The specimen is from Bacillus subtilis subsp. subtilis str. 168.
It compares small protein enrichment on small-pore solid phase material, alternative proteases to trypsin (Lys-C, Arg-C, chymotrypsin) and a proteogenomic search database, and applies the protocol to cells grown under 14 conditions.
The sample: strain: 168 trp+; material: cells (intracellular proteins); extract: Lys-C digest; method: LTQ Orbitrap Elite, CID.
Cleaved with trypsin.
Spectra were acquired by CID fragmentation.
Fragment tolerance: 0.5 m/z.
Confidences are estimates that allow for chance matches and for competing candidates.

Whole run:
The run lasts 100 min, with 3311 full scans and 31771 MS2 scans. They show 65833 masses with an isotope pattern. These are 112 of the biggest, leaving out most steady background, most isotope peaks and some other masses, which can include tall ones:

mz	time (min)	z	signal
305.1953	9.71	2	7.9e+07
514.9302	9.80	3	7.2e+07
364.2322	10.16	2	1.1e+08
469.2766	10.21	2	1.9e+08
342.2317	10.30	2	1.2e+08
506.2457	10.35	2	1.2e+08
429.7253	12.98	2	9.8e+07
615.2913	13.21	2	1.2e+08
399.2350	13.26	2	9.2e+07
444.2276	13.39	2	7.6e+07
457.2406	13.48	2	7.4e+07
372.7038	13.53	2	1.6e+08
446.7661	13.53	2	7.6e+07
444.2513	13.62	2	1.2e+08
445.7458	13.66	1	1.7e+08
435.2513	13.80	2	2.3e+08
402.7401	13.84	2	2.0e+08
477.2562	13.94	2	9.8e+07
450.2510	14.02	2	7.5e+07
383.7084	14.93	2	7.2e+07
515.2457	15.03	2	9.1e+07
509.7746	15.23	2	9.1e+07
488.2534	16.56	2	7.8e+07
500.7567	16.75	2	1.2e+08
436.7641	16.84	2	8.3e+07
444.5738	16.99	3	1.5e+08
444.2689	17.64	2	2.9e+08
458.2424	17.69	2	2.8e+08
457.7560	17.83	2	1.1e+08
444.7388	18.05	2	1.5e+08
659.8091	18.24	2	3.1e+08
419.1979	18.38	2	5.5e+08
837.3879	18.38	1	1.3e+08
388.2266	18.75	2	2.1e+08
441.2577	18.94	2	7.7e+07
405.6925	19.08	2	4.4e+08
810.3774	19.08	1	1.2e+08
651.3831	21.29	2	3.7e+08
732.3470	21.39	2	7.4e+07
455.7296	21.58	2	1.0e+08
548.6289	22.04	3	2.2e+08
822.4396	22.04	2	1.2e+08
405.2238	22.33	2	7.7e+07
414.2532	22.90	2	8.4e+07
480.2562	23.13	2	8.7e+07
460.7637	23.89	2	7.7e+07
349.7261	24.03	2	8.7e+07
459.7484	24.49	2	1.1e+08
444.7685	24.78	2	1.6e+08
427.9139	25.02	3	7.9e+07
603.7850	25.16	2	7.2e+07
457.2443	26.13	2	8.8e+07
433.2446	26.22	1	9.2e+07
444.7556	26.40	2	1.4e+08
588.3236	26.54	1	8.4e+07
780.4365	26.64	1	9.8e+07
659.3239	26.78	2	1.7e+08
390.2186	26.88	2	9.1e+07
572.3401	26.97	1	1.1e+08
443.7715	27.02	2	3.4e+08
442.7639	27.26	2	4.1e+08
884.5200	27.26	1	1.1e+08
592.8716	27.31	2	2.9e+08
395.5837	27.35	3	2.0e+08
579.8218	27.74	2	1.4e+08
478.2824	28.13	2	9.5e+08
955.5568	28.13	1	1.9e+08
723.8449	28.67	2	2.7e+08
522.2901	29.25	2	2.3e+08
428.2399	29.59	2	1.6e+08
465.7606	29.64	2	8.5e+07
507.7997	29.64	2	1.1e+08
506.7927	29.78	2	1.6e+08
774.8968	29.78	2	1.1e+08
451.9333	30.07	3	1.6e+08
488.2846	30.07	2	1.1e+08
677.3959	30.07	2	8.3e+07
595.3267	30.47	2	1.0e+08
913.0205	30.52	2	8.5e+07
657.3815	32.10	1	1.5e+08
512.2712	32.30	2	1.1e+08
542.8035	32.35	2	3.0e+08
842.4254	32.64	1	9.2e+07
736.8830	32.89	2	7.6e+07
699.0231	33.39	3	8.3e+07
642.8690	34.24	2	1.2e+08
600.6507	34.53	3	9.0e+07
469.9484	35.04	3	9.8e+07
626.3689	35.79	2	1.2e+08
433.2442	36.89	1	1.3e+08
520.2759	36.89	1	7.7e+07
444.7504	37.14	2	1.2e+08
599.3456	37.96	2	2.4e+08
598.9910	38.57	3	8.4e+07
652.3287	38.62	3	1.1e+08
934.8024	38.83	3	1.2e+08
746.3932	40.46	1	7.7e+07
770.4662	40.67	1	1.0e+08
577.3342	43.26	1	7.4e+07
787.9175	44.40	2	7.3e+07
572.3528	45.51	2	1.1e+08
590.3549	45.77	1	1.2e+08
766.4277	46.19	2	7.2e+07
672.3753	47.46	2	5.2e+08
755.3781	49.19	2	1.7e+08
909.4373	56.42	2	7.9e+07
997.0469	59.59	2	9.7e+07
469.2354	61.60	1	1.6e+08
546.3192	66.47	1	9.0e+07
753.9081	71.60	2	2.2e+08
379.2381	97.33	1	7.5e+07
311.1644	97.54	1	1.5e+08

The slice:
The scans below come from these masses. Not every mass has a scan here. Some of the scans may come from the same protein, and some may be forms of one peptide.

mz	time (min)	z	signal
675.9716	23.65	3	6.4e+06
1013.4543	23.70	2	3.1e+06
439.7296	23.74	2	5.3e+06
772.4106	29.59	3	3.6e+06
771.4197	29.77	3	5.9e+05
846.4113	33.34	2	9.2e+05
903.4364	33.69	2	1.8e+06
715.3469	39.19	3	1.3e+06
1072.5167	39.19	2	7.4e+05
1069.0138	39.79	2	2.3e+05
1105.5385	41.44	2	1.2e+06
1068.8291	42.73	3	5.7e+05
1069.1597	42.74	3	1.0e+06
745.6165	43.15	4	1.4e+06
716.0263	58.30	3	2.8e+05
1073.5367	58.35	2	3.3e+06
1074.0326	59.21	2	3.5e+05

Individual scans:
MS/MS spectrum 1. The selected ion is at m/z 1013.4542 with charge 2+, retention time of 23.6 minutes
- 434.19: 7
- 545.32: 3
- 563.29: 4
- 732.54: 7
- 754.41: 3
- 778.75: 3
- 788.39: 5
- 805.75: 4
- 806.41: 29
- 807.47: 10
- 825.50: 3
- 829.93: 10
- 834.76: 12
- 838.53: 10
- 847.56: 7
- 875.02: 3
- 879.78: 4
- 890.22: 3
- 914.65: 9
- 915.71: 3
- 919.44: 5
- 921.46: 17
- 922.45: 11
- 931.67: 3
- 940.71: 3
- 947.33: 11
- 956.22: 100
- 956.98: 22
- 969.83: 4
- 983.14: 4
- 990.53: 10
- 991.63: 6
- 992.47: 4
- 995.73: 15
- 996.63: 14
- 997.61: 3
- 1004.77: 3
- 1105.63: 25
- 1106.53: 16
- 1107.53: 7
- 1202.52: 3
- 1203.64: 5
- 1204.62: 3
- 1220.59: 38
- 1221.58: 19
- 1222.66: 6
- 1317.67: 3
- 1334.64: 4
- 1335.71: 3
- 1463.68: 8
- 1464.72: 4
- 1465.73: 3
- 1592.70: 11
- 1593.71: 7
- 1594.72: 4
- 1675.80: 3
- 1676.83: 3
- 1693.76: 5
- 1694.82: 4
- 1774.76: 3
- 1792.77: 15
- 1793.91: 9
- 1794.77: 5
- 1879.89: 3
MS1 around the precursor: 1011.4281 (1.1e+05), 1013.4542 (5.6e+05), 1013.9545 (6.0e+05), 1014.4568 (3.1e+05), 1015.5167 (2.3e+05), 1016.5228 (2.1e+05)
Interpretation: DGGELYQRADDNEETVSK
Reliability: confident, 99%
From: Adenylate kinase (adk, P16304)
Annotated peaks:
- 434.19: 7 y4
- 545.32: 3 ?
- 563.29: 4 y5
- 732.54: 7 ?
- 754.41: 3 ?
- 778.75: 3 ?
- 788.39: 5 y7-H2O
- 805.75: 4 ?
- 806.41: 29 y7
- 807.47: 10 y7 13C
- 825.50: 3 ?
- 829.93: 10 ?
- 834.76: 12 y14^2+
- 838.53: 10 b15-H2O^2+
- 847.56: 7 ?
- 875.02: 3 ?
- 879.78: 4 ?
- 890.22: 3 ?
- 914.65: 9 ?
- 915.71: 3 ?
- 919.44: 5 b8
- 921.46: 17 y8
- 922.45: 11 y8 13C
- 931.67: 3 ?
- 940.71: 3 ?
- 947.33: 11 ?
- 956.22: 100 y17^2+
- 956.98: 22 ?
- 969.83: 4 ?
- 983.14: 4 ?
- 990.53: 10 b9
- 991.63: 6 b9 13C
- 992.47: 4 ?
- 995.73: 15 ?
- 996.63: 14 ?
- 997.61: 3 ?
- 1004.77: 3 ?
- 1105.63: 25 b10
- 1106.53: 16 b10 13C
- 1107.53: 7 ?
- 1202.52: 3 b11-H2O
- 1203.64: 5 b11-NH3
- 1204.62: 3 b11-NH3 13C
- 1220.59: 38 b11
- 1221.58: 19 b11 13C
- 1222.66: 6 ?
- 1317.67: 3 b12-NH3
- 1334.64: 4 b12
- 1335.71: 3 b12 13C
- 1463.68: 8 b13
- 1464.72: 4 b13 13C
- 1465.73: 3 ?
- 1592.70: 11 b14
- 1593.71: 7 b14 13C
- 1594.72: 4 ?
- 1675.80: 3 b15-H2O
- 1676.83: 3 ?
- 1693.76: 5 b15
- 1694.82: 4 b15 13C
- 1774.76: 3 b16-H2O
- 1792.77: 15 b16
- 1793.91: 9 b16 13C
- 1794.77: 5 ?
- 1879.89: 3 b17

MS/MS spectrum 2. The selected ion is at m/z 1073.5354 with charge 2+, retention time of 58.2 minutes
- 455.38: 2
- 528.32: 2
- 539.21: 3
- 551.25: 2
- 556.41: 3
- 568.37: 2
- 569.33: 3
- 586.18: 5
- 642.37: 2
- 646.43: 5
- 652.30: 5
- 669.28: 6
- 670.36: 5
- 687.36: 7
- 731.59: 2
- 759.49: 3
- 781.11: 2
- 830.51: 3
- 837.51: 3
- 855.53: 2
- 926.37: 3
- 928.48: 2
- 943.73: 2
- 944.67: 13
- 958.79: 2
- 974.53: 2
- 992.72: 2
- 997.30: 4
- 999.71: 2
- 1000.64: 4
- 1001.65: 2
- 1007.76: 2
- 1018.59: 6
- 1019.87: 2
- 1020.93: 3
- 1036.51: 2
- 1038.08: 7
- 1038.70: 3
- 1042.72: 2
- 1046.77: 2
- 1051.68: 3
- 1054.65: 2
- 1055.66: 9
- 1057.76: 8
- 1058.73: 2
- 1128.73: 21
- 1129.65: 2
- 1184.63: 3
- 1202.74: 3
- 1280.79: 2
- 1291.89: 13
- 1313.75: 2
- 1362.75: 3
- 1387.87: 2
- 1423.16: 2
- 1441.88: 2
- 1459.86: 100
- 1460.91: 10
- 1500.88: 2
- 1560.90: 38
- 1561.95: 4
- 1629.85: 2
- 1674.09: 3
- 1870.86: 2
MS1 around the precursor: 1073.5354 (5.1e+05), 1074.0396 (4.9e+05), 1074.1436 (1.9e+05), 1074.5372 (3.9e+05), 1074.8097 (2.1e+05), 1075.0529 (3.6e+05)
Interpretation: GANDDITPAYALNALEQIEK
Reliability: confident, 99%
From: Ribokinase (rbsK, P36945)
Annotated peaks:
- 455.38: 2 ?
- 528.32: 2 ?
- 539.21: 3 ?
- 551.25: 2 ?
- 556.41: 3 ?
- 568.37: 2 b6-H2O
- 569.33: 3 b6-NH3
- 586.18: 5 ?
- 642.37: 2 ?
- 646.43: 5 y5
- 652.30: 5 ?
- 669.28: 6 b7-H2O
- 670.36: 5 ?
- 687.36: 7 b7
- 731.59: 2 ?
- 759.49: 3 y6
- 781.11: 2 ?
- 830.51: 3 y7
- 837.51: 3 b9-H2O
- 855.53: 2 ?
- 926.37: 3 ?
- 928.48: 2 ?
- 943.73: 2 ?
- 944.67: 13 y8
- 958.79: 2 ?
- 974.53: 2 ?
- 992.72: 2 ?
- 997.30: 4 ?
- 999.71: 2 ?
- 1000.64: 4 ?
- 1001.65: 2 ?
- 1007.76: 2 ?
- 1018.59: 6 b10
- 1019.87: 2 ?
- 1020.93: 3 ?
- 1036.51: 2 ?
- 1038.08: 7 ?
- 1038.70: 3 ?
- 1042.72: 2 ?
- 1046.77: 2 ?
- 1051.68: 3 ?
- 1054.65: 2 ?
- 1055.66: 9 ?
- 1057.76: 8 y9
- 1058.73: 2 y9 13C
- 1128.73: 21 y10
- 1129.65: 2 y10 13C
- 1184.63: 3 b12-H2O
- 1202.74: 3 b12
- 1280.79: 2 ?
- 1291.89: 13 y11
- 1313.75: 2 ?
- 1362.75: 3 y12
- 1387.87: 2 ?
- 1423.16: 2 ?
- 1441.88: 2 y13-H2O
- 1459.86: 100 y13
- 1460.91: 10 y13 13C
- 1500.88: 2 b15
- 1560.90: 38 y14
- 1561.95: 4 y14 13C
- 1629.85: 2 b16
- 1674.09: 3 y15
- 1870.86: 2 b18

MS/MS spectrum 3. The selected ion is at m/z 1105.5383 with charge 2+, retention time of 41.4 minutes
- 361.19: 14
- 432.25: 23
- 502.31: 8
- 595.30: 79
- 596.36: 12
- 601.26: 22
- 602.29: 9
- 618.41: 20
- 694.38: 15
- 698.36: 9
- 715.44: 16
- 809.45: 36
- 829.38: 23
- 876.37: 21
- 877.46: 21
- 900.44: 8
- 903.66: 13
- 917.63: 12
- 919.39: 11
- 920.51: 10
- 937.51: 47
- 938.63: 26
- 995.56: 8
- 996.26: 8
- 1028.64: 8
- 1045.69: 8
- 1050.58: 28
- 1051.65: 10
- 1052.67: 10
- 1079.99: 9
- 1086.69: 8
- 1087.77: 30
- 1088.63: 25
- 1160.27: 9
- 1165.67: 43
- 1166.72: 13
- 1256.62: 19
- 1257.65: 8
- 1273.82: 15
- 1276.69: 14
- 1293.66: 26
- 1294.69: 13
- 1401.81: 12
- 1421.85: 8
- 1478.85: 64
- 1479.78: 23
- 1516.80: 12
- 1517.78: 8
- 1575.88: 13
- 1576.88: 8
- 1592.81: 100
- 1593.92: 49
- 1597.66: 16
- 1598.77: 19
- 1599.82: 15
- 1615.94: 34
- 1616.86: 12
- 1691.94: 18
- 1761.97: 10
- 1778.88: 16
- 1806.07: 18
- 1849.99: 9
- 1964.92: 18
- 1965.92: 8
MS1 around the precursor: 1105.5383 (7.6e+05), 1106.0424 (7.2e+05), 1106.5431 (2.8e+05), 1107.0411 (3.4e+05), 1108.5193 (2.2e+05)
Interpretation: GYLANVNGQQDIQDVYADVK
Reliability: confident, 99%
From: Adenylate kinase (adk, P16304)
Annotated peaks:
- 361.19: 14 y3
- 432.25: 23 y4
- 502.31: 8 b5-NH3
- 595.30: 79 y5
- 596.36: 12 y5 13C
- 601.26: 22 b6-NH3
- 602.29: 9 b6-NH3 13C
- 618.41: 20 b6
- 694.38: 15 y6
- 698.36: 9 ?
- 715.44: 16 b7-NH3
- 809.45: 36 y7
- 829.38: 23 ?
- 876.37: 21 ?
- 877.46: 21 ?
- 900.44: 8 b9-NH3
- 903.66: 13 y16^2+
- 917.63: 12 b9
- 919.39: 11 ?
- 920.51: 10 ?
- 937.51: 47 y8
- 938.63: 26 y8 13C
- 995.56: 8 y18^2+
- 996.26: 8 ?
- 1028.64: 8 b10-NH3
- 1045.69: 8 b10
- 1050.58: 28 y9
- 1051.65: 10 y9 13C
- 1052.67: 10 ?
- 1079.99: 9 ?
- 1086.69: 8 ?
- 1087.77: 30 ?
- 1088.63: 25 ?
- 1160.27: 9 ?
- 1165.67: 43 y10
- 1166.72: 13 y10 13C
- 1256.62: 19 b12-NH3
- 1257.65: 8 b12-NH3 13C
- 1273.82: 15 ?
- 1276.69: 14 y11-NH3
- 1293.66: 26 y11
- 1294.69: 13 y11 13C
- 1401.81: 12 b13
- 1421.85: 8 y12
- 1478.85: 64 y13
- 1479.78: 23 y13 13C
- 1516.80: 12 b14
- 1517.78: 8 b14 13C
- 1575.88: 13 ?
- 1576.88: 8 ?
- 1592.81: 100 y14
- 1593.92: 49 y14 13C
- 1597.66: 16 ?
- 1598.77: 19 b15-NH3
- 1599.82: 15 b15-NH3 13C
- 1615.94: 34 b15
- 1616.86: 12 b15 13C
- 1691.94: 18 y15
- 1761.97: 10 ?
- 1778.88: 16 b16
- 1806.07: 18 ?
- 1849.99: 9 b17
- 1964.92: 18 b18
- 1965.92: 8 b18 13C

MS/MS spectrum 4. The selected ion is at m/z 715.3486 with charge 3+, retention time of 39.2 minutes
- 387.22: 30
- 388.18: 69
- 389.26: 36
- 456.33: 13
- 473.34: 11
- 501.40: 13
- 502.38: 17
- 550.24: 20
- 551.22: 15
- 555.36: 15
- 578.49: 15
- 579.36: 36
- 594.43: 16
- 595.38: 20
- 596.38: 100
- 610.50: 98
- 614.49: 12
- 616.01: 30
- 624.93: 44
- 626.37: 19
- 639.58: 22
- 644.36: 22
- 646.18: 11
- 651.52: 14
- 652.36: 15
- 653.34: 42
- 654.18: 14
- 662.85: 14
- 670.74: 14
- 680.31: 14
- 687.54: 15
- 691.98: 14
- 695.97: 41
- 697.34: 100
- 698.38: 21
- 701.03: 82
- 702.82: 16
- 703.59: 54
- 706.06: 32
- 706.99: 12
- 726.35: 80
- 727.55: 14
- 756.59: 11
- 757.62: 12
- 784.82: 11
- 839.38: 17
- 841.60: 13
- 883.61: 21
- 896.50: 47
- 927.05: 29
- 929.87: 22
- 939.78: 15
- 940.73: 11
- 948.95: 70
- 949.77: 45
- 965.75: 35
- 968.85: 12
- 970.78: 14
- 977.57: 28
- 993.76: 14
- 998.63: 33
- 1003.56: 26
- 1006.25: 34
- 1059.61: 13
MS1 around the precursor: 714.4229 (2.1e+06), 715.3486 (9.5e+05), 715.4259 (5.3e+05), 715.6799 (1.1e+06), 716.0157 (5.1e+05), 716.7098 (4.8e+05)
Interpretation: GTQGERIVEDYGIPHISTGD
Reliability: confident, 99%
From: Adenylate kinase (adk, P16304)
Annotated peaks:
- 387.22: 30 ?
- 388.18: 69 ?
- 389.26: 36 ?
- 456.33: 13 ?
- 473.34: 11 b5
- 501.40: 13 ?
- 502.38: 17 ?
- 550.24: 20 ?
- 551.22: 15 ?
- 555.36: 15 ?
- 578.49: 15 ?
- 579.36: 36 ?
- 594.43: 16 ?
- 595.38: 20 ?
- 596.38: 100 ?
- 610.50: 98 ?
- 614.49: 12 ?
- 616.01: 30 ?
- 624.93: 44 b11^2+
- 626.37: 19 ?
- 639.58: 22 ?
- 644.36: 22 ?
- 646.18: 11 ?
- 651.52: 14 ?
- 652.36: 15 y12^2+ or b18^3+
- 653.34: 42 b12^2+
- 654.18: 14 ?
- 662.85: 14 ?
- 670.74: 14 ?
- 680.31: 14 ?
- 687.54: 15 ?
- 691.98: 14 ?
- 695.97: 41 ?
- 697.34: 100 ?
- 698.38: 21 ?
- 701.03: 82 ?
- 702.82: 16 ?
- 703.59: 54 ?
- 706.06: 32 ?
- 706.99: 12 ?
- 726.35: 80 y7
- 727.55: 14 y7 13C
- 756.59: 11 ?
- 757.62: 12 ?
- 784.82: 11 ?
- 839.38: 17 y8
- 841.60: 13 b8
- 883.61: 21 b16^2+
- 896.50: 47 y9
- 927.05: 29 b17^2+
- 929.87: 22 ?
- 939.78: 15 ?
- 940.73: 11 ?
- 948.95: 70 ?
- 949.77: 45 ?
- 965.75: 35 ?
- 968.85: 12 ?
- 970.78: 14 ?
- 977.57: 28 b18^2+
- 993.76: 14 y18^2+
- 998.63: 33 ?
- 1003.56: 26 ?
- 1006.25: 34 b19^2+
- 1059.61: 13 y10

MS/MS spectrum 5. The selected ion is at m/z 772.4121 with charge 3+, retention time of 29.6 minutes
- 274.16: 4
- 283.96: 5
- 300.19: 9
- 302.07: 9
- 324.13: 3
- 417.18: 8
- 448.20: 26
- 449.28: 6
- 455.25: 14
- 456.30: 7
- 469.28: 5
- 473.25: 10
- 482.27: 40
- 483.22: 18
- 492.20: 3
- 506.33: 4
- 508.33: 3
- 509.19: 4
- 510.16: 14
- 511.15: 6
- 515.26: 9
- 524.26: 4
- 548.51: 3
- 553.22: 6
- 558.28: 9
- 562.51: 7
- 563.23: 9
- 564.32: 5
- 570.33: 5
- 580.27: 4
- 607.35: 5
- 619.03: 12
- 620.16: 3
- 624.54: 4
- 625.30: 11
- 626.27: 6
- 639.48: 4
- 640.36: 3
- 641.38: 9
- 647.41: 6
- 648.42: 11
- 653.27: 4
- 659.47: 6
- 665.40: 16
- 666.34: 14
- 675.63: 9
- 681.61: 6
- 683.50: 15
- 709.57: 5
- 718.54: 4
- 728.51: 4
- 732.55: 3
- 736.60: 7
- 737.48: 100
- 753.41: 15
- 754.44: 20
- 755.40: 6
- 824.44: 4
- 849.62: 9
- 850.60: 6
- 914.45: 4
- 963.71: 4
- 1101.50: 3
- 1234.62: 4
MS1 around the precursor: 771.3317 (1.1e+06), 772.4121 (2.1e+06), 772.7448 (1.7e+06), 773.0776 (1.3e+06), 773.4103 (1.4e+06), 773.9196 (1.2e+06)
Interpretation: unassigned

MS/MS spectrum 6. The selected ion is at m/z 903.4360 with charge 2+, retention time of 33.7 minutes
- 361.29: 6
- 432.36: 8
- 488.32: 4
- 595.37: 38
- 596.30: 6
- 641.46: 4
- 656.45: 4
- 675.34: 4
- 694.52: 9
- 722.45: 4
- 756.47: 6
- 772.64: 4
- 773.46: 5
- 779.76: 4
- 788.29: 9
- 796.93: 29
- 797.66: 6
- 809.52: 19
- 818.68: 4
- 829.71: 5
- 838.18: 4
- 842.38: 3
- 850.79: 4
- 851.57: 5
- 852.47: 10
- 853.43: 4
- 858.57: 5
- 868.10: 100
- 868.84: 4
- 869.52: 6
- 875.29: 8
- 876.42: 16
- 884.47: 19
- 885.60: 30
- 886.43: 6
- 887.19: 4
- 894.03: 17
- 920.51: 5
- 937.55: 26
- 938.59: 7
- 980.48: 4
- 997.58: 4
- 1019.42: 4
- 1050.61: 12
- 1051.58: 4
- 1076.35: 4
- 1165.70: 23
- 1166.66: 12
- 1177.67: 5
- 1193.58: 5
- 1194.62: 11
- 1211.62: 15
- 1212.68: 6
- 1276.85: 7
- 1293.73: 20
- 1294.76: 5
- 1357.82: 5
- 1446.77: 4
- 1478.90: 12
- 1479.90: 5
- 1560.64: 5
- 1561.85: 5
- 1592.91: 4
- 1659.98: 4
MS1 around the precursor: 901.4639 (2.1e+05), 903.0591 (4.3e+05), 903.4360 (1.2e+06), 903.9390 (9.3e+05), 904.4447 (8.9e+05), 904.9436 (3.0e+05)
Relative to scan 3, this peptide measures about 404.20 Da lighter. The peaks in common include scan 3's y6, y7, y8, y9, y10, y11, y13 and y14. Shifted by that mass: scan 3's b10 to 641.46 (b6 here), b13 to 997.58 (b9 here), b15 to 1211.62 (b11 here).
Interpretation: NVNGQQDIQDVYADVK
Reliability: confident, 99%
From: Adenylate kinase (adk, P16304)
Annotated peaks:
- 361.29: 6 y3
- 432.36: 8 y4
- 488.32: 4 ?
- 595.37: 38 y5
- 596.30: 6 y5 13C
- 641.46: 4 b6
- 656.45: 4 ?
- 675.34: 4 ?
- 694.52: 9 y6
- 722.45: 4 ?
- 756.47: 6 b7
- 772.64: 4 ?
- 773.46: 5 ?
- 779.76: 4 ?
- 788.29: 9 ?
- 796.93: 29 y14^2+
- 797.66: 6 ?
- 809.52: 19 y7
- 818.68: 4 ?
- 829.71: 5 ?
- 838.18: 4 ?
- 842.38: 3 ?
- 850.79: 4 ?
- 851.57: 5 b8-H2O
- 852.47: 10 b8-NH3
- 853.43: 4 b8-NH3 13C
- 858.57: 5 ?
- 868.10: 100 ?
- 868.84: 4 ?
- 869.52: 6 b8
- 875.29: 8 ?
- 876.42: 16 ?
- 884.47: 19 ?
- 885.60: 30 ?
- 886.43: 6 ?
- 887.19: 4 ?
- 894.03: 17 ?
- 920.51: 5 y8-NH3
- 937.55: 26 y8
- 938.59: 7 y8 13C
- 980.48: 4 b9-NH3
- 997.58: 4 b9
- 1019.42: 4 ?
- 1050.61: 12 y9
- 1051.58: 4 y9 13C
- 1076.35: 4 ?
- 1165.70: 23 y10
- 1166.66: 12 y10 13C
- 1177.67: 5 ?
- 1193.58: 5 b11-H2O
- 1194.62: 11 b11-NH3
- 1211.62: 15 b11
- 1212.68: 6 b11 13C
- 1276.85: 7 ?
- 1293.73: 20 y11
- 1294.76: 5 y11 13C
- 1357.82: 5 b12-NH3
- 1446.77: 4 ?
- 1478.90: 12 y13
- 1479.90: 5 y13 13C
- 1560.64: 5 ?
- 1561.85: 5 ?
- 1592.91: 4 y14
- 1659.98: 4 b15

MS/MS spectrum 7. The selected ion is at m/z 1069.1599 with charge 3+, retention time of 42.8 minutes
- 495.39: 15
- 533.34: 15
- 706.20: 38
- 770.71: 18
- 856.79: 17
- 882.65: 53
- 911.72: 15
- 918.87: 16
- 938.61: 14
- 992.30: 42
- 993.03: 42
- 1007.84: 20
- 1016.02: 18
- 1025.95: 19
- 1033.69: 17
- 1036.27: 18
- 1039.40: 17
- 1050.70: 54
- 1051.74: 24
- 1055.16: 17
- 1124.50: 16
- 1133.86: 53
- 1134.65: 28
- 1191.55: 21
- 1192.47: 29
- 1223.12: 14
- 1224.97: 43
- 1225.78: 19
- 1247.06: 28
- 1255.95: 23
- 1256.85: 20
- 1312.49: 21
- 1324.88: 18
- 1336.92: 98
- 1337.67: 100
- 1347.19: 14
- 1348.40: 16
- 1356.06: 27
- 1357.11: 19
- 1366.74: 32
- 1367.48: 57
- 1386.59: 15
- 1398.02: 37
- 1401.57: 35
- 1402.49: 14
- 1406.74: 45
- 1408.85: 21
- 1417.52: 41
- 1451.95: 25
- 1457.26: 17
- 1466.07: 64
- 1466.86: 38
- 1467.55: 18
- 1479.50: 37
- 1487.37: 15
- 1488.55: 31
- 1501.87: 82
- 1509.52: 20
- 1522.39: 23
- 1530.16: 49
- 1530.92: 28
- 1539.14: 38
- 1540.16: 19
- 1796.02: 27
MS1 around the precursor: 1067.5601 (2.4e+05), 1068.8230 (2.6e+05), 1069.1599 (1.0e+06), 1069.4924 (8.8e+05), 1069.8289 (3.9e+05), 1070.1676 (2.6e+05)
Interpretation: TEYTSIEDLQ[Deamidated]RVTEESPVRC[Carbamidomethyl]YDEEAGK
Reliability: probable, 85%
From: Chorismate synthase (aroC, P31104)
Annotated peaks:
- 495.39: 15 b4
- 533.34: 15 y5
- 706.20: 38 ?
- 770.71: 18 y13^2+
- 856.79: 17 ?
- 882.65: 53 ?
- 911.72: 15 ?
- 918.87: 16 ?
- 938.61: 14 ?
- 992.30: 42 ?
- 993.03: 42 ?
- 1007.84: 20 ?
- 1016.02: 18 ?
- 1025.95: 19 ?
- 1033.69: 17 ?
- 1036.27: 18 ?
- 1039.40: 17 ?
- 1050.70: 54 ?
- 1051.74: 24 ?
- 1055.16: 17 ?
- 1124.50: 16 ?
- 1133.86: 53 y19^2+
- 1134.65: 28 ?
- 1191.55: 21 y20^2+
- 1192.47: 29 ?
- 1223.12: 14 ?
- 1224.97: 43 ?
- 1225.78: 19 ?
- 1247.06: 28 y21-H2O^2+
- 1255.95: 23 y21^2+
- 1256.85: 20 ?
- 1312.49: 21 y22^2+
- 1324.88: 18 ?
- 1336.92: 98 b22^2+
- 1337.67: 100 b11
- 1347.19: 14 y23-H2O^2+
- 1348.40: 16 ?
- 1356.06: 27 y23^2+
- 1357.11: 19 ?
- 1366.74: 32 ?
- 1367.48: 57 ?
- 1386.59: 15 ?
- 1398.02: 37 ?
- 1401.57: 35 b23^2+
- 1402.49: 14 ?
- 1406.74: 45 y24^2+
- 1408.85: 21 ?
- 1417.52: 41 ?
- 1451.95: 25 ?
- 1457.26: 17 b24-H2O^2+
- 1466.07: 64 b24^2+
- 1466.86: 38 ?
- 1467.55: 18 ?
- 1479.50: 37 ?
- 1487.37: 15 ?
- 1488.55: 31 y25^2+
- 1501.87: 82 b25^2+
- 1509.52: 20 ?
- 1522.39: 23 ?
- 1530.16: 49 b26^2+
- 1530.92: 28 ?
- 1539.14: 38 ?
- 1540.16: 19 ?
- 1796.02: 27 b15

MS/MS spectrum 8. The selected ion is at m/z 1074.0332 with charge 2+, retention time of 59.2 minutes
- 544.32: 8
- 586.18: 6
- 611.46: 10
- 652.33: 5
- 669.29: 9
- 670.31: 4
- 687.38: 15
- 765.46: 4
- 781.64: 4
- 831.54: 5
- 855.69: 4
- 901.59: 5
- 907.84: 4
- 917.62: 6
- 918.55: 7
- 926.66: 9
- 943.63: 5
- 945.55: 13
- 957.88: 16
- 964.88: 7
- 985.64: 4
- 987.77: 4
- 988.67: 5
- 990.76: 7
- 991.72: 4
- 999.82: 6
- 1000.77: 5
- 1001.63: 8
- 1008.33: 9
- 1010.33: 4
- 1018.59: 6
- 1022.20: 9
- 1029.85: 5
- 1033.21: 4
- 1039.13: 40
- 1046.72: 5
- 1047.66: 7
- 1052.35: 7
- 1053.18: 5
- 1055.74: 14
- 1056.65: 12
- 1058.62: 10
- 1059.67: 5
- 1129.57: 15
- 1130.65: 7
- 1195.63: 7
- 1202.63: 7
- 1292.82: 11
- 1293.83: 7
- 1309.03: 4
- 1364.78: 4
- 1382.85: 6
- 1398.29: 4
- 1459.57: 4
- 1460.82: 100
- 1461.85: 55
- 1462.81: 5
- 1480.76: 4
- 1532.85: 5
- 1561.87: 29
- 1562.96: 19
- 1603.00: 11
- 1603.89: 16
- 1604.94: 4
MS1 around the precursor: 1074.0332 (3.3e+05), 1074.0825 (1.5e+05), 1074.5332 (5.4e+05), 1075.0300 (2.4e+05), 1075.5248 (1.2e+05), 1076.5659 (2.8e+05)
Against scan 2, the neutral mass is about 1.00 Da heavier. Shared peaks include scan 2's b7, b10 and b12.
Interpretation: GANDDITPAYALNALEQ[Deamidated]IEK
Reliability: likely, 70%
Could also be: GANDDITPAYALN[Deamidated]ALEQIEK [unlikely, 15%]
The doubt is over which residue is modified.
From: Ribokinase (rbsK, P36945)
Annotated peaks, taking the likeliest candidate:
- 544.32: 8 ?
- 586.18: 6 b6
- 611.46: 10 ?
- 652.33: 5 ?
- 669.29: 9 b7-H2O
- 670.31: 4 ?
- 687.38: 15 b7
- 765.46: 4 ?
- 781.64: 4 y14^2+
- 831.54: 5 y7
- 855.69: 4 ?
- 901.59: 5 ?
- 907.84: 4 ?
- 917.62: 6 ?
- 918.55: 7 ?
- 926.66: 9 ?
- 943.63: 5 ?
- 945.55: 13 y8
- 957.88: 16 ?
- 964.88: 7 ?
- 985.64: 4 ?
- 987.77: 4 ?
- 988.67: 5 ?
- 990.76: 7 ?
- 991.72: 4 ?
- 999.82: 6 ?
- 1000.77: 5 ?
- 1001.63: 8 ?
- 1008.33: 9 ?
- 1010.33: 4 ?
- 1018.59: 6 b10
- 1022.20: 9 ?
- 1029.85: 5 ?
- 1033.21: 4 ?
- 1039.13: 40 ?
- 1046.72: 5 ?
- 1047.66: 7 ?
- 1052.35: 7 ?
- 1053.18: 5 ?
- 1055.74: 14 ?
- 1056.65: 12 ?
- 1058.62: 10 y9
- 1059.67: 5 y9 13C
- 1129.57: 15 y10
- 1130.65: 7 y10 13C
- 1195.63: 7 ?
- 1202.63: 7 b12
- 1292.82: 11 y11
- 1293.83: 7 y11 13C
- 1309.03: 4 ?
- 1364.78: 4 ?
- 1382.85: 6 ?
- 1398.29: 4 ?
- 1459.57: 4 ?
- 1460.82: 100 y13
- 1461.85: 55 y13 13C
- 1462.81: 5 ?
- 1480.76: 4 ?
- 1532.85: 5 ?
- 1561.87: 29 y14
- 1562.96: 19 y14 13C
- 1603.00: 11 ?
- 1603.89: 16 ?
- 1604.94: 4 ?

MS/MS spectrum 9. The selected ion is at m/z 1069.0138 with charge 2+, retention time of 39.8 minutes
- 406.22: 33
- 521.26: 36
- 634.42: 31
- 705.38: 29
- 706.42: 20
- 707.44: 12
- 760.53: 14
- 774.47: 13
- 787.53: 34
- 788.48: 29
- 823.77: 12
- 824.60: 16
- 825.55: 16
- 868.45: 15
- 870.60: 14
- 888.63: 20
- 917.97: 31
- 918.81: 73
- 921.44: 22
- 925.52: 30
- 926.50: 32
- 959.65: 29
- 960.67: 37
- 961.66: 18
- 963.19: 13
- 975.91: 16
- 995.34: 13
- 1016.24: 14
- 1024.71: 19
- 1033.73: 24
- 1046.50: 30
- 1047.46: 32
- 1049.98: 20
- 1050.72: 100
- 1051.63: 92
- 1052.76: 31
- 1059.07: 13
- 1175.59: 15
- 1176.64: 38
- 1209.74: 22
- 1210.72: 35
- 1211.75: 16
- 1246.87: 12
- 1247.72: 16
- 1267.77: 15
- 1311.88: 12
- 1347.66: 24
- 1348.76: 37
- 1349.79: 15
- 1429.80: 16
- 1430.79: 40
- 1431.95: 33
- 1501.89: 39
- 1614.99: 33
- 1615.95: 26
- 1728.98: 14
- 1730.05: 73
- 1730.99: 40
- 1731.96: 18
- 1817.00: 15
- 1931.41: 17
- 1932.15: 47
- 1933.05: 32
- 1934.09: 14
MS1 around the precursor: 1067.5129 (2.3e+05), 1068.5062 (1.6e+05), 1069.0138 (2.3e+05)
Interpretation: ALDRSMITASYGYALDSDGK selected as M+3
Reliability: confident, 99%
From: Uncharacterized protein YqjE (yqjE, P54542)
Annotated peaks:
- 406.22: 33 y4
- 521.26: 36 y5
- 634.42: 31 y6
- 705.38: 29 y7
- 706.42: 20 ?
- 707.44: 12 ?
- 760.53: 14 ?
- 774.47: 13 ?
- 787.53: 34 b7
- 788.48: 29 ?
- 823.77: 12 ?
- 824.60: 16 ?
- 825.55: 16 ?
- 868.45: 15 y8
- 870.60: 14 b8-H2O
- 888.63: 20 b8
- 917.97: 31 y17^2+
- 918.81: 73 ?
- 921.44: 22 ?
- 925.52: 30 y9
- 926.50: 32 ?
- 959.65: 29 b9
- 960.67: 37 ?
- 961.66: 18 ?
- 963.19: 13 ?
- 975.91: 16 ?
- 995.34: 13 ?
- 1016.24: 14 ?
- 1024.71: 19 ?
- 1033.73: 24 ?
- 1046.50: 30 b10
- 1047.46: 32 ?
- 1049.98: 20 ?
- 1050.72: 100 ?
- 1051.63: 92 ?
- 1052.76: 31 ?
- 1059.07: 13 ?
- 1175.59: 15 y11
- 1176.64: 38 ?
- 1209.74: 22 b11
- 1210.72: 35 ?
- 1211.75: 16 ?
- 1246.87: 12 ?
- 1247.72: 16 ?
- 1267.77: 15 ?
- 1311.88: 12 ?
- 1347.66: 24 y13
- 1348.76: 37 ?
- 1349.79: 15 ?
- 1429.80: 16 b13
- 1430.79: 40 ?
- 1431.95: 33 ?
- 1501.89: 39 ?
- 1614.99: 33 ?
- 1615.95: 26 ?
- 1728.98: 14 b16
- 1730.05: 73 ?
- 1730.99: 40 ?
- 1731.96: 18 ?
- 1817.00: 15 y17-H2O
- 1931.41: 17 ?
- 1932.15: 47 ?
- 1933.05: 32 ?
- 1934.09: 14 ?

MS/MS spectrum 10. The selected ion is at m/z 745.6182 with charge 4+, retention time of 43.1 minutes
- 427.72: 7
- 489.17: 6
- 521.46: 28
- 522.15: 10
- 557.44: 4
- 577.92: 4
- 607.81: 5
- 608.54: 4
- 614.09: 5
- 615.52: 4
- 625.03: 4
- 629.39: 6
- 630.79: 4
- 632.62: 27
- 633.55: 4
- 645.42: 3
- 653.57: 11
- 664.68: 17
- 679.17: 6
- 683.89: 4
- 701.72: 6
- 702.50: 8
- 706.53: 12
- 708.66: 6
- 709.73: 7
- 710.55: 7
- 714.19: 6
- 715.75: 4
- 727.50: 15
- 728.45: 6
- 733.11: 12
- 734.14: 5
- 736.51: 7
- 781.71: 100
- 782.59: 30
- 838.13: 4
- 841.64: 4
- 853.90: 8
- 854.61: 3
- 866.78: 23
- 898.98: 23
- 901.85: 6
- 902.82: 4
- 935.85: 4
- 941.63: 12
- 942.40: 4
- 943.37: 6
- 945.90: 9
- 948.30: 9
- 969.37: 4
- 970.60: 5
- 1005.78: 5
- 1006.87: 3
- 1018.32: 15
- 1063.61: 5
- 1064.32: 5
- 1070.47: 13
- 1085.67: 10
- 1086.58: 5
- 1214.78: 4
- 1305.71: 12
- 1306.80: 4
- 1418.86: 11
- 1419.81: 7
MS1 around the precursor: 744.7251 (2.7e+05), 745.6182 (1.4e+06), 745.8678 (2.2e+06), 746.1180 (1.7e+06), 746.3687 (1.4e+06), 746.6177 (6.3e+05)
Against scan 4, the neutral mass is about 835.42 Da heavier. Shared peaks include that scan's b8, b11^2+ and b12^2+.
Interpretation: GTQGERIVEDYGIPHISTGDMFRAAMK
Reliability: confident, 99%
From: Adenylate kinase (adk, P16304)
Annotated peaks:
- 427.72: 7 ?
- 489.17: 6 ?
- 521.46: 28 y14^3+
- 522.15: 10 ?
- 557.44: 4 ?
- 577.92: 4 ?
- 607.81: 5 ?
- 608.54: 4 ?
- 614.09: 5 ?
- 615.52: 4 ?
- 625.03: 4 b11^2+
- 629.39: 6 b6
- 630.79: 4 ?
- 632.62: 27 y17^3+
- 633.55: 4 ?
- 645.42: 3 ?
- 653.57: 11 b12^2+
- 664.68: 17 y12^2+
- 679.17: 6 ?
- 683.89: 4 ?
- 701.72: 6 ?
- 702.50: 8 ?
- 706.53: 12 y6-NH3
- 708.66: 6 ?
- 709.73: 7 ?
- 710.55: 7 ?
- 714.19: 6 ?
- 715.75: 4 ?
- 727.50: 15 ?
- 728.45: 6 ?
- 733.11: 12 y13^2+
- 734.14: 5 ?
- 736.51: 7 ?
- 781.71: 100 y14^2+
- 782.59: 30 ?
- 838.13: 4 y15^2+
- 841.64: 4 b8
- 853.90: 8 ?
- 854.61: 3 y7
- 866.78: 23 y16^2+
- 898.98: 23 ?
- 901.85: 6 ?
- 902.82: 4 ?
- 935.85: 4 ?
- 941.63: 12 ?
- 942.40: 4 ?
- 943.37: 6 ?
- 945.90: 9 ?
- 948.30: 9 y17^2+
- 969.37: 4 ?
- 970.60: 5 b9
- 1005.78: 5 y18^2+
- 1006.87: 3 ?
- 1018.32: 15 ?
- 1063.61: 5 b20^2+
- 1064.32: 5 ?
- 1070.47: 13 y19^2+
- 1085.67: 10 b10
- 1086.58: 5 b10 13C
- 1214.78: 4 y11
- 1305.71: 12 b12
- 1306.80: 4 b12 13C
- 1418.86: 11 b13
- 1419.81: 7 b13 13C

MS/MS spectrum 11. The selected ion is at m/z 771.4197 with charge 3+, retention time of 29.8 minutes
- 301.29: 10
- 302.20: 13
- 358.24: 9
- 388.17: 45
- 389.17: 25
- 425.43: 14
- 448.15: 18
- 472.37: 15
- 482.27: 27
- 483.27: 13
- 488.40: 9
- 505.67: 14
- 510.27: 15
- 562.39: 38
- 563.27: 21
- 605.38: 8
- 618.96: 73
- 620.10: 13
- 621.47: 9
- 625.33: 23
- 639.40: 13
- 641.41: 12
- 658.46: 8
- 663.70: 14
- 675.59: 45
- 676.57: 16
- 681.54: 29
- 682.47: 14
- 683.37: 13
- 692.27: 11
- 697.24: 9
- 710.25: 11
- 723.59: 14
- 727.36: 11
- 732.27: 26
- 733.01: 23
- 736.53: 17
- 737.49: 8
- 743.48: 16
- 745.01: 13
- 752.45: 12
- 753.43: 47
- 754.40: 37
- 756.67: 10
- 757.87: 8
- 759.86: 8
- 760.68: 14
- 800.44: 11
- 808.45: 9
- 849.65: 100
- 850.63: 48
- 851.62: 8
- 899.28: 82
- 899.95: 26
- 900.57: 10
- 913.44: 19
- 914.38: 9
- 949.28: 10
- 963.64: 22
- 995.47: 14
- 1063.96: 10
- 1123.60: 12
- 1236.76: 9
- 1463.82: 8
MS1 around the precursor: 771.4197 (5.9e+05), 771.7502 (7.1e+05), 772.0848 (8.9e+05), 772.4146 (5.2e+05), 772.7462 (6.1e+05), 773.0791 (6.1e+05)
Interpretation: YC[Carbamidomethyl]HSHDIPIILNPAPARPLK
Reliability: confident, 99%
From: Ribokinase (rbsK, P36945)
Annotated peaks:
- 301.29: 10 ?
- 302.20: 13 ?
- 358.24: 9 ?
- 388.17: 45 ?
- 389.17: 25 ?
- 425.43: 14 y8^2+
- 448.15: 18 ?
- 472.37: 15 ?
- 482.27: 27 ?
- 483.27: 13 ?
- 488.40: 9 ?
- 505.67: 14 ?
- 510.27: 15 ?
- 562.39: 38 b9^2+
- 563.27: 21 ?
- 605.38: 8 ?
- 618.96: 73 b10^2+
- 620.10: 13 ?
- 621.47: 9 ?
- 625.33: 23 ?
- 639.40: 13 ?
- 641.41: 12 ?
- 658.46: 8 ?
- 663.70: 14 ?
- 675.59: 45 b11^2+
- 676.57: 16 ?
- 681.54: 29 y6
- 682.47: 14 y6 13C
- 683.37: 13 ?
- 692.27: 11 ?
- 697.24: 9 ?
- 710.25: 11 ?
- 723.59: 14 b12-H2O^2+
- 727.36: 11 ?
- 732.27: 26 ?
- 733.01: 23 ?
- 736.53: 17 ?
- 737.49: 8 ?
- 743.48: 16 ?
- 745.01: 13 ?
- 752.45: 12 y7
- 753.43: 47 ?
- 754.40: 37 ?
- 756.67: 10 ?
- 757.87: 8 ?
- 759.86: 8 ?
- 760.68: 14 ?
- 800.44: 11 b6
- 808.45: 9 ?
- 849.65: 100 y8
- 850.63: 48 y8 13C
- 851.62: 8 ?
- 899.28: 82 ?
- 899.95: 26 ?
- 900.57: 10 b16^2+
- 913.44: 19 b7
- 914.38: 9 b7 13C
- 949.28: 10 ?
- 963.64: 22 y9
- 995.47: 14 y18^2+
- 1063.96: 10 ?
- 1123.60: 12 b9
- 1236.76: 9 b10
- 1463.82: 8 b12

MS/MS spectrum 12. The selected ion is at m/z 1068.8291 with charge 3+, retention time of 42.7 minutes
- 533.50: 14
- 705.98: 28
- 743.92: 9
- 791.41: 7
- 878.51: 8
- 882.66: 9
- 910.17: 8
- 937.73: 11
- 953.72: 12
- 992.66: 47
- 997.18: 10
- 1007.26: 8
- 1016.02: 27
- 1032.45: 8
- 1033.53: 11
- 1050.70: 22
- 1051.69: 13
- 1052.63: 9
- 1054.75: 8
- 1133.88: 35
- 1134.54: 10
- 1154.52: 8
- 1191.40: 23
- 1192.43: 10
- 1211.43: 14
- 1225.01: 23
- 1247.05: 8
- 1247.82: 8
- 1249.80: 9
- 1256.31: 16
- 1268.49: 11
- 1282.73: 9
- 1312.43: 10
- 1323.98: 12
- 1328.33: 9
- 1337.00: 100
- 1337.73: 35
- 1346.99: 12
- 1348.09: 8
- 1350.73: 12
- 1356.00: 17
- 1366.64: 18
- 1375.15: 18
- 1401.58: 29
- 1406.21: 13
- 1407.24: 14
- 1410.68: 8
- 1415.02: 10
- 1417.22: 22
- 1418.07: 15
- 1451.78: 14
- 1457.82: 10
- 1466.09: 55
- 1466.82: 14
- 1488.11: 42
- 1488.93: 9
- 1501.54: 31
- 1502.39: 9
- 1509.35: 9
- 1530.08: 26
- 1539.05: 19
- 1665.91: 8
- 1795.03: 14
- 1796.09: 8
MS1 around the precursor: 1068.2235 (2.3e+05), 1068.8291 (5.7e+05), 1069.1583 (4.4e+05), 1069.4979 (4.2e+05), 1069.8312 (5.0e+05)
Relative to scan 7, the neutral mass is about 0.99 Da lighter. Shared peaks include that scan's b25^2+, b26^2+, y5, y19^2+, y20^2+, y22^2+, y23^2+ and y25^2+.
Interpretation: TEYTSIEDLQRVTEESPVRC[Carbamidomethyl]YDEEAGK
Reliability: confident, 99%
From: Chorismate synthase (aroC, P31104)
Annotated peaks:
- 533.50: 14 y5
- 705.98: 28 y12^2+
- 743.92: 9 ?
- 791.41: 7 ?
- 878.51: 8 ?
- 882.66: 9 ?
- 910.17: 8 ?
- 937.73: 11 ?
- 953.72: 12 ?
- 992.66: 47 ?
- 997.18: 10 ?
- 1007.26: 8 ?
- 1016.02: 27 ?
- 1032.45: 8 ?
- 1033.53: 11 ?
- 1050.70: 22 ?
- 1051.69: 13 ?
- 1052.63: 9 ?
- 1054.75: 8 ?
- 1133.88: 35 y19^2+
- 1134.54: 10 ?
- 1154.52: 8 ?
- 1191.40: 23 y20^2+
- 1192.43: 10 ?
- 1211.43: 14 ?
- 1225.01: 23 ?
- 1247.05: 8 ?
- 1247.82: 8 ?
- 1249.80: 9 ?
- 1256.31: 16 ?
- 1268.49: 11 ?
- 1282.73: 9 ?
- 1312.43: 10 y22^2+
- 1323.98: 12 ?
- 1328.33: 9 ?
- 1337.00: 100 b22^2+
- 1337.73: 35 ?
- 1346.99: 12 ?
- 1348.09: 8 ?
- 1350.73: 12 ?
- 1356.00: 17 y23^2+
- 1366.64: 18 ?
- 1375.15: 18 ?
- 1401.58: 29 b23^2+
- 1406.21: 13 y24^2+
- 1407.24: 14 ?
- 1410.68: 8 y12
- 1415.02: 10 ?
- 1417.22: 22 ?
- 1418.07: 15 ?
- 1451.78: 14 ?
- 1457.82: 10 ?
- 1466.09: 55 b24^2+
- 1466.82: 14 ?
- 1488.11: 42 y25^2+
- 1488.93: 9 ?
- 1501.54: 31 b25^2+
- 1502.39: 9 ?
- 1509.35: 9 ?
- 1530.08: 26 b26^2+
- 1539.05: 19 ?
- 1665.91: 8 b14
- 1795.03: 14 b15
- 1796.09: 8 b15 13C

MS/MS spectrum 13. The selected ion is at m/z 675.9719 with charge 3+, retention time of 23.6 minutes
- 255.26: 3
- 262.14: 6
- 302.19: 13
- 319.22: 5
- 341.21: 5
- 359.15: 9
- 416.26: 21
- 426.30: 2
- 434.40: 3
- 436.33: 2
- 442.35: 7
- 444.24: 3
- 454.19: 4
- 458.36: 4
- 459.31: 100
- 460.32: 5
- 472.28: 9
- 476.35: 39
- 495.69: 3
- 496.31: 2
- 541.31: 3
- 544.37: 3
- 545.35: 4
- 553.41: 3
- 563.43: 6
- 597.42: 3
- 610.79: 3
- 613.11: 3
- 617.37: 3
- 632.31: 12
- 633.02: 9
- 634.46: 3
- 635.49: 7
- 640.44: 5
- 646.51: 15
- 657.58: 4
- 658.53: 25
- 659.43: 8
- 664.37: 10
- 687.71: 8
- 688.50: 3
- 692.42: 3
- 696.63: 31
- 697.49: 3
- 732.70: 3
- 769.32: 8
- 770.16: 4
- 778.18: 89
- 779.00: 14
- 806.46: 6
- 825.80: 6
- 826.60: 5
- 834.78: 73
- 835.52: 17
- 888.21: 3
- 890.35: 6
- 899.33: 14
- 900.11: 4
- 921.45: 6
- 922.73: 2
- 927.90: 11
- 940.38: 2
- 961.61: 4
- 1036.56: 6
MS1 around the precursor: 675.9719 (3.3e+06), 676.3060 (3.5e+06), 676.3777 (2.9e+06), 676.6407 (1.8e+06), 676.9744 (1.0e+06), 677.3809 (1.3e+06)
The same neutral mass as scan 1, at another charge and at about the same time. Recurring here: scan 1's y4, y5, y7, y8 and y14^2+.
Interpretation: DGGELYQRADDNEETVSK
Reliability: confident, 99%
From: Adenylate kinase (adk, P16304)
Annotated peaks:
- 255.26: 3 ?
- 262.14: 6 ?
- 302.19: 13 ?
- 319.22: 5 ?
- 341.21: 5 b4-H2O
- 359.15: 9 b4
- 416.26: 21 y4-H2O or y11-H2O^3+
- 426.30: 2 ?
- 434.40: 3 y4
- 436.33: 2 ?
- 442.35: 7 ?
- 444.24: 3 ?
- 454.19: 4 b5-H2O
- 458.36: 4 ?
- 459.31: 100 ?
- 460.32: 5 ?
- 472.28: 9 b5
- 476.35: 39 ?
- 495.69: 3 ?
- 496.31: 2 ?
- 541.31: 3 ?
- 544.37: 3 ?
- 545.35: 4 ?
- 553.41: 3 b10^2+
- 563.43: 6 y5
- 597.42: 3 ?
- 610.79: 3 b11^2+
- 613.11: 3 ?
- 617.37: 3 b6-H2O
- 632.31: 12 y11^2+
- 633.02: 9 ?
- 634.46: 3 ?
- 635.49: 7 ?
- 640.44: 5 ?
- 646.51: 15 ?
- 657.58: 4 ?
- 658.53: 25 ?
- 659.43: 8 ?
- 664.37: 10 ?
- 687.71: 8 ?
- 688.50: 3 ?
- 692.42: 3 y6
- 696.63: 31 y12^2+
- 697.49: 3 ?
- 732.70: 3 ?
- 769.32: 8 ?
- 770.16: 4 ?
- 778.18: 89 y13^2+
- 779.00: 14 ?
- 806.46: 6 y7
- 825.80: 6 ?
- 826.60: 5 ?
- 834.78: 73 y14^2+
- 835.52: 17 ?
- 888.21: 3 ?
- 890.35: 6 ?
- 899.33: 14 y15^2+
- 900.11: 4 ?
- 921.45: 6 y8
- 922.73: 2 ?
- 927.90: 11 y16^2+
- 940.38: 2 ?
- 961.61: 4 ?
- 1036.56: 6 y9

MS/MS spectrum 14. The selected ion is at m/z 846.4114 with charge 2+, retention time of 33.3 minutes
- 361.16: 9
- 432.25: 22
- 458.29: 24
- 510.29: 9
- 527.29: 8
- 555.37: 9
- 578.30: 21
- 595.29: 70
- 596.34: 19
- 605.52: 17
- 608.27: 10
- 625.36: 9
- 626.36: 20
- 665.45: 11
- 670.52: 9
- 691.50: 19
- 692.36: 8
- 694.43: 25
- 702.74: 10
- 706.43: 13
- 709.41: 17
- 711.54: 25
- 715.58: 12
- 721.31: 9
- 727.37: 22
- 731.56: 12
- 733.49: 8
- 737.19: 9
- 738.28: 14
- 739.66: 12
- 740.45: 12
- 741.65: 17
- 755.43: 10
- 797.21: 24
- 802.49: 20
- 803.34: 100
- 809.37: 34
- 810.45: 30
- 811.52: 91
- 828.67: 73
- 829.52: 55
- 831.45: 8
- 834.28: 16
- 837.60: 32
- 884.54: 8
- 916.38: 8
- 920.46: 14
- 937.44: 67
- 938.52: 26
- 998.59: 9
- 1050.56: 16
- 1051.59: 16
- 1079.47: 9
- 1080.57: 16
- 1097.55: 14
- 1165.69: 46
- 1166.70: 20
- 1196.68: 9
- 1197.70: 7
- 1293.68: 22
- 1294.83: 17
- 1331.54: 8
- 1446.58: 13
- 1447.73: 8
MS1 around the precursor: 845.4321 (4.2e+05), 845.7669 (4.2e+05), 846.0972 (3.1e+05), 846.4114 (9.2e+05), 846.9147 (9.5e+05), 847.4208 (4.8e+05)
Compared with scan 6, this peptide measures about 114.05 Da lighter. Shared peaks include that scan's y4, y5, y6, y7, y8, y9, y10 and y11. Shifted by that mass: that scan's b6 to 527.29 (b5 here), b8 to 755.43 (b7 here), b11 to 1097.55 (b10 here).
Interpretation: VNGQQDIQDVYADVK
Reliability: confident, 99%
From: Adenylate kinase (adk, P16304)
Annotated peaks:
- 361.16: 9 y3
- 432.25: 22 y4
- 458.29: 24 ?
- 510.29: 9 b5-NH3
- 527.29: 8 b5
- 555.37: 9 ?
- 578.30: 21 y5-NH3
- 595.29: 70 y5
- 596.34: 19 y5 13C
- 605.52: 17 ?
- 608.27: 10 ?
- 625.36: 9 b6-NH3
- 626.36: 20 ?
- 665.45: 11 ?
- 670.52: 9 ?
- 691.50: 19 ?
- 692.36: 8 ?
- 694.43: 25 y6
- 702.74: 10 ?
- 706.43: 13 ?
- 709.41: 17 ?
- 711.54: 25 y12^2+
- 715.58: 12 ?
- 721.31: 9 ?
- 727.37: 22 a7
- 731.56: 12 ?
- 733.49: 8 ?
- 737.19: 9 ?
- 738.28: 14 b7-NH3
- 739.66: 12 ?
- 740.45: 12 ?
- 741.65: 17 ?
- 755.43: 10 b7
- 797.21: 24 ?
- 802.49: 20 ?
- 803.34: 100 ?
- 809.37: 34 y7
- 810.45: 30 ?
- 811.52: 91 ?
- 828.67: 73 ?
- 829.52: 55 ?
- 831.45: 8 ?
- 834.28: 16 ?
- 837.60: 32 prec-H2O^2+
- 884.54: 8 ?
- 916.38: 8 ?
- 920.46: 14 y8-NH3
- 937.44: 67 y8
- 938.52: 26 y8 13C
- 998.59: 9 b9
- 1050.56: 16 y9
- 1051.59: 16 ?
- 1079.47: 9 b10-H2O
- 1080.57: 16 b10-NH3
- 1097.55: 14 b10
- 1165.69: 46 y10
- 1166.70: 20 y10 13C
- 1196.68: 9 ?
- 1197.70: 7 ?
- 1293.68: 22 y11
- 1294.83: 17 y11 13C
- 1331.54: 8 b12
- 1446.58: 13 b13
- 1447.73: 8 b13 13C

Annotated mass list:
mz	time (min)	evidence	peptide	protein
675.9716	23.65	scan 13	DGGELYQRADDNEETVSK	adk
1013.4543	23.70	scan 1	DGGELYQRADDNEETVSK	adk
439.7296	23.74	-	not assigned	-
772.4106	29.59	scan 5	not assigned	-
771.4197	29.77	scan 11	YC[Carbamidomethyl]HSHDIPIILNPAPARPLK	rbsK
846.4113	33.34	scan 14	VNGQQDIQDVYADVK	adk
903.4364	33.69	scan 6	NVNGQQDIQDVYADVK	adk
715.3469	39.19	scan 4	GTQGERIVEDYGIPHISTGD	adk
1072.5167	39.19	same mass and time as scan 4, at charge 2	GTQGERIVEDYGIPHISTGD	adk
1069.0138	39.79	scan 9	ALDRSMITASYGYALDSDGK selected as M+3	yqjE
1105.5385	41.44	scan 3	GYLANVNGQQDIQDVYADVK	adk
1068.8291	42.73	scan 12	TEYTSIEDLQRVTEESPVRC[Carbamidomethyl]YDEEAGK	aroC
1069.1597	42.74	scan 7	TEYTSIEDLQ[Deamidated]RVTEESPVRC[Carbamidomethyl]YDEEAGK	aroC
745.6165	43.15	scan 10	GTQGERIVEDYGIPHISTGDMFRAAMK	adk
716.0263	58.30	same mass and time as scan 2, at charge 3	GANDDITPAYALNALEQIEK	rbsK
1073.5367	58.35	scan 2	GANDDITPAYALNALEQIEK	rbsK
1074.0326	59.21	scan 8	GANDDITPAYALNALEQ[Deamidated]IEK (site uncertain)	rbsK

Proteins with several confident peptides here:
- Scans 1, 3, 4, 6, 10, 13 and 14: 6 peptides of Adenylate kinase (adk, P16304). These scans cover residues 14-40, 153-170 and 190-209 of its 217 residues.
- Scans 2, 8 and 11: 2 peptides of Ribokinase (rbsK, P36945). These scans cover residues 111-130 and 151-170 of its 293 residues.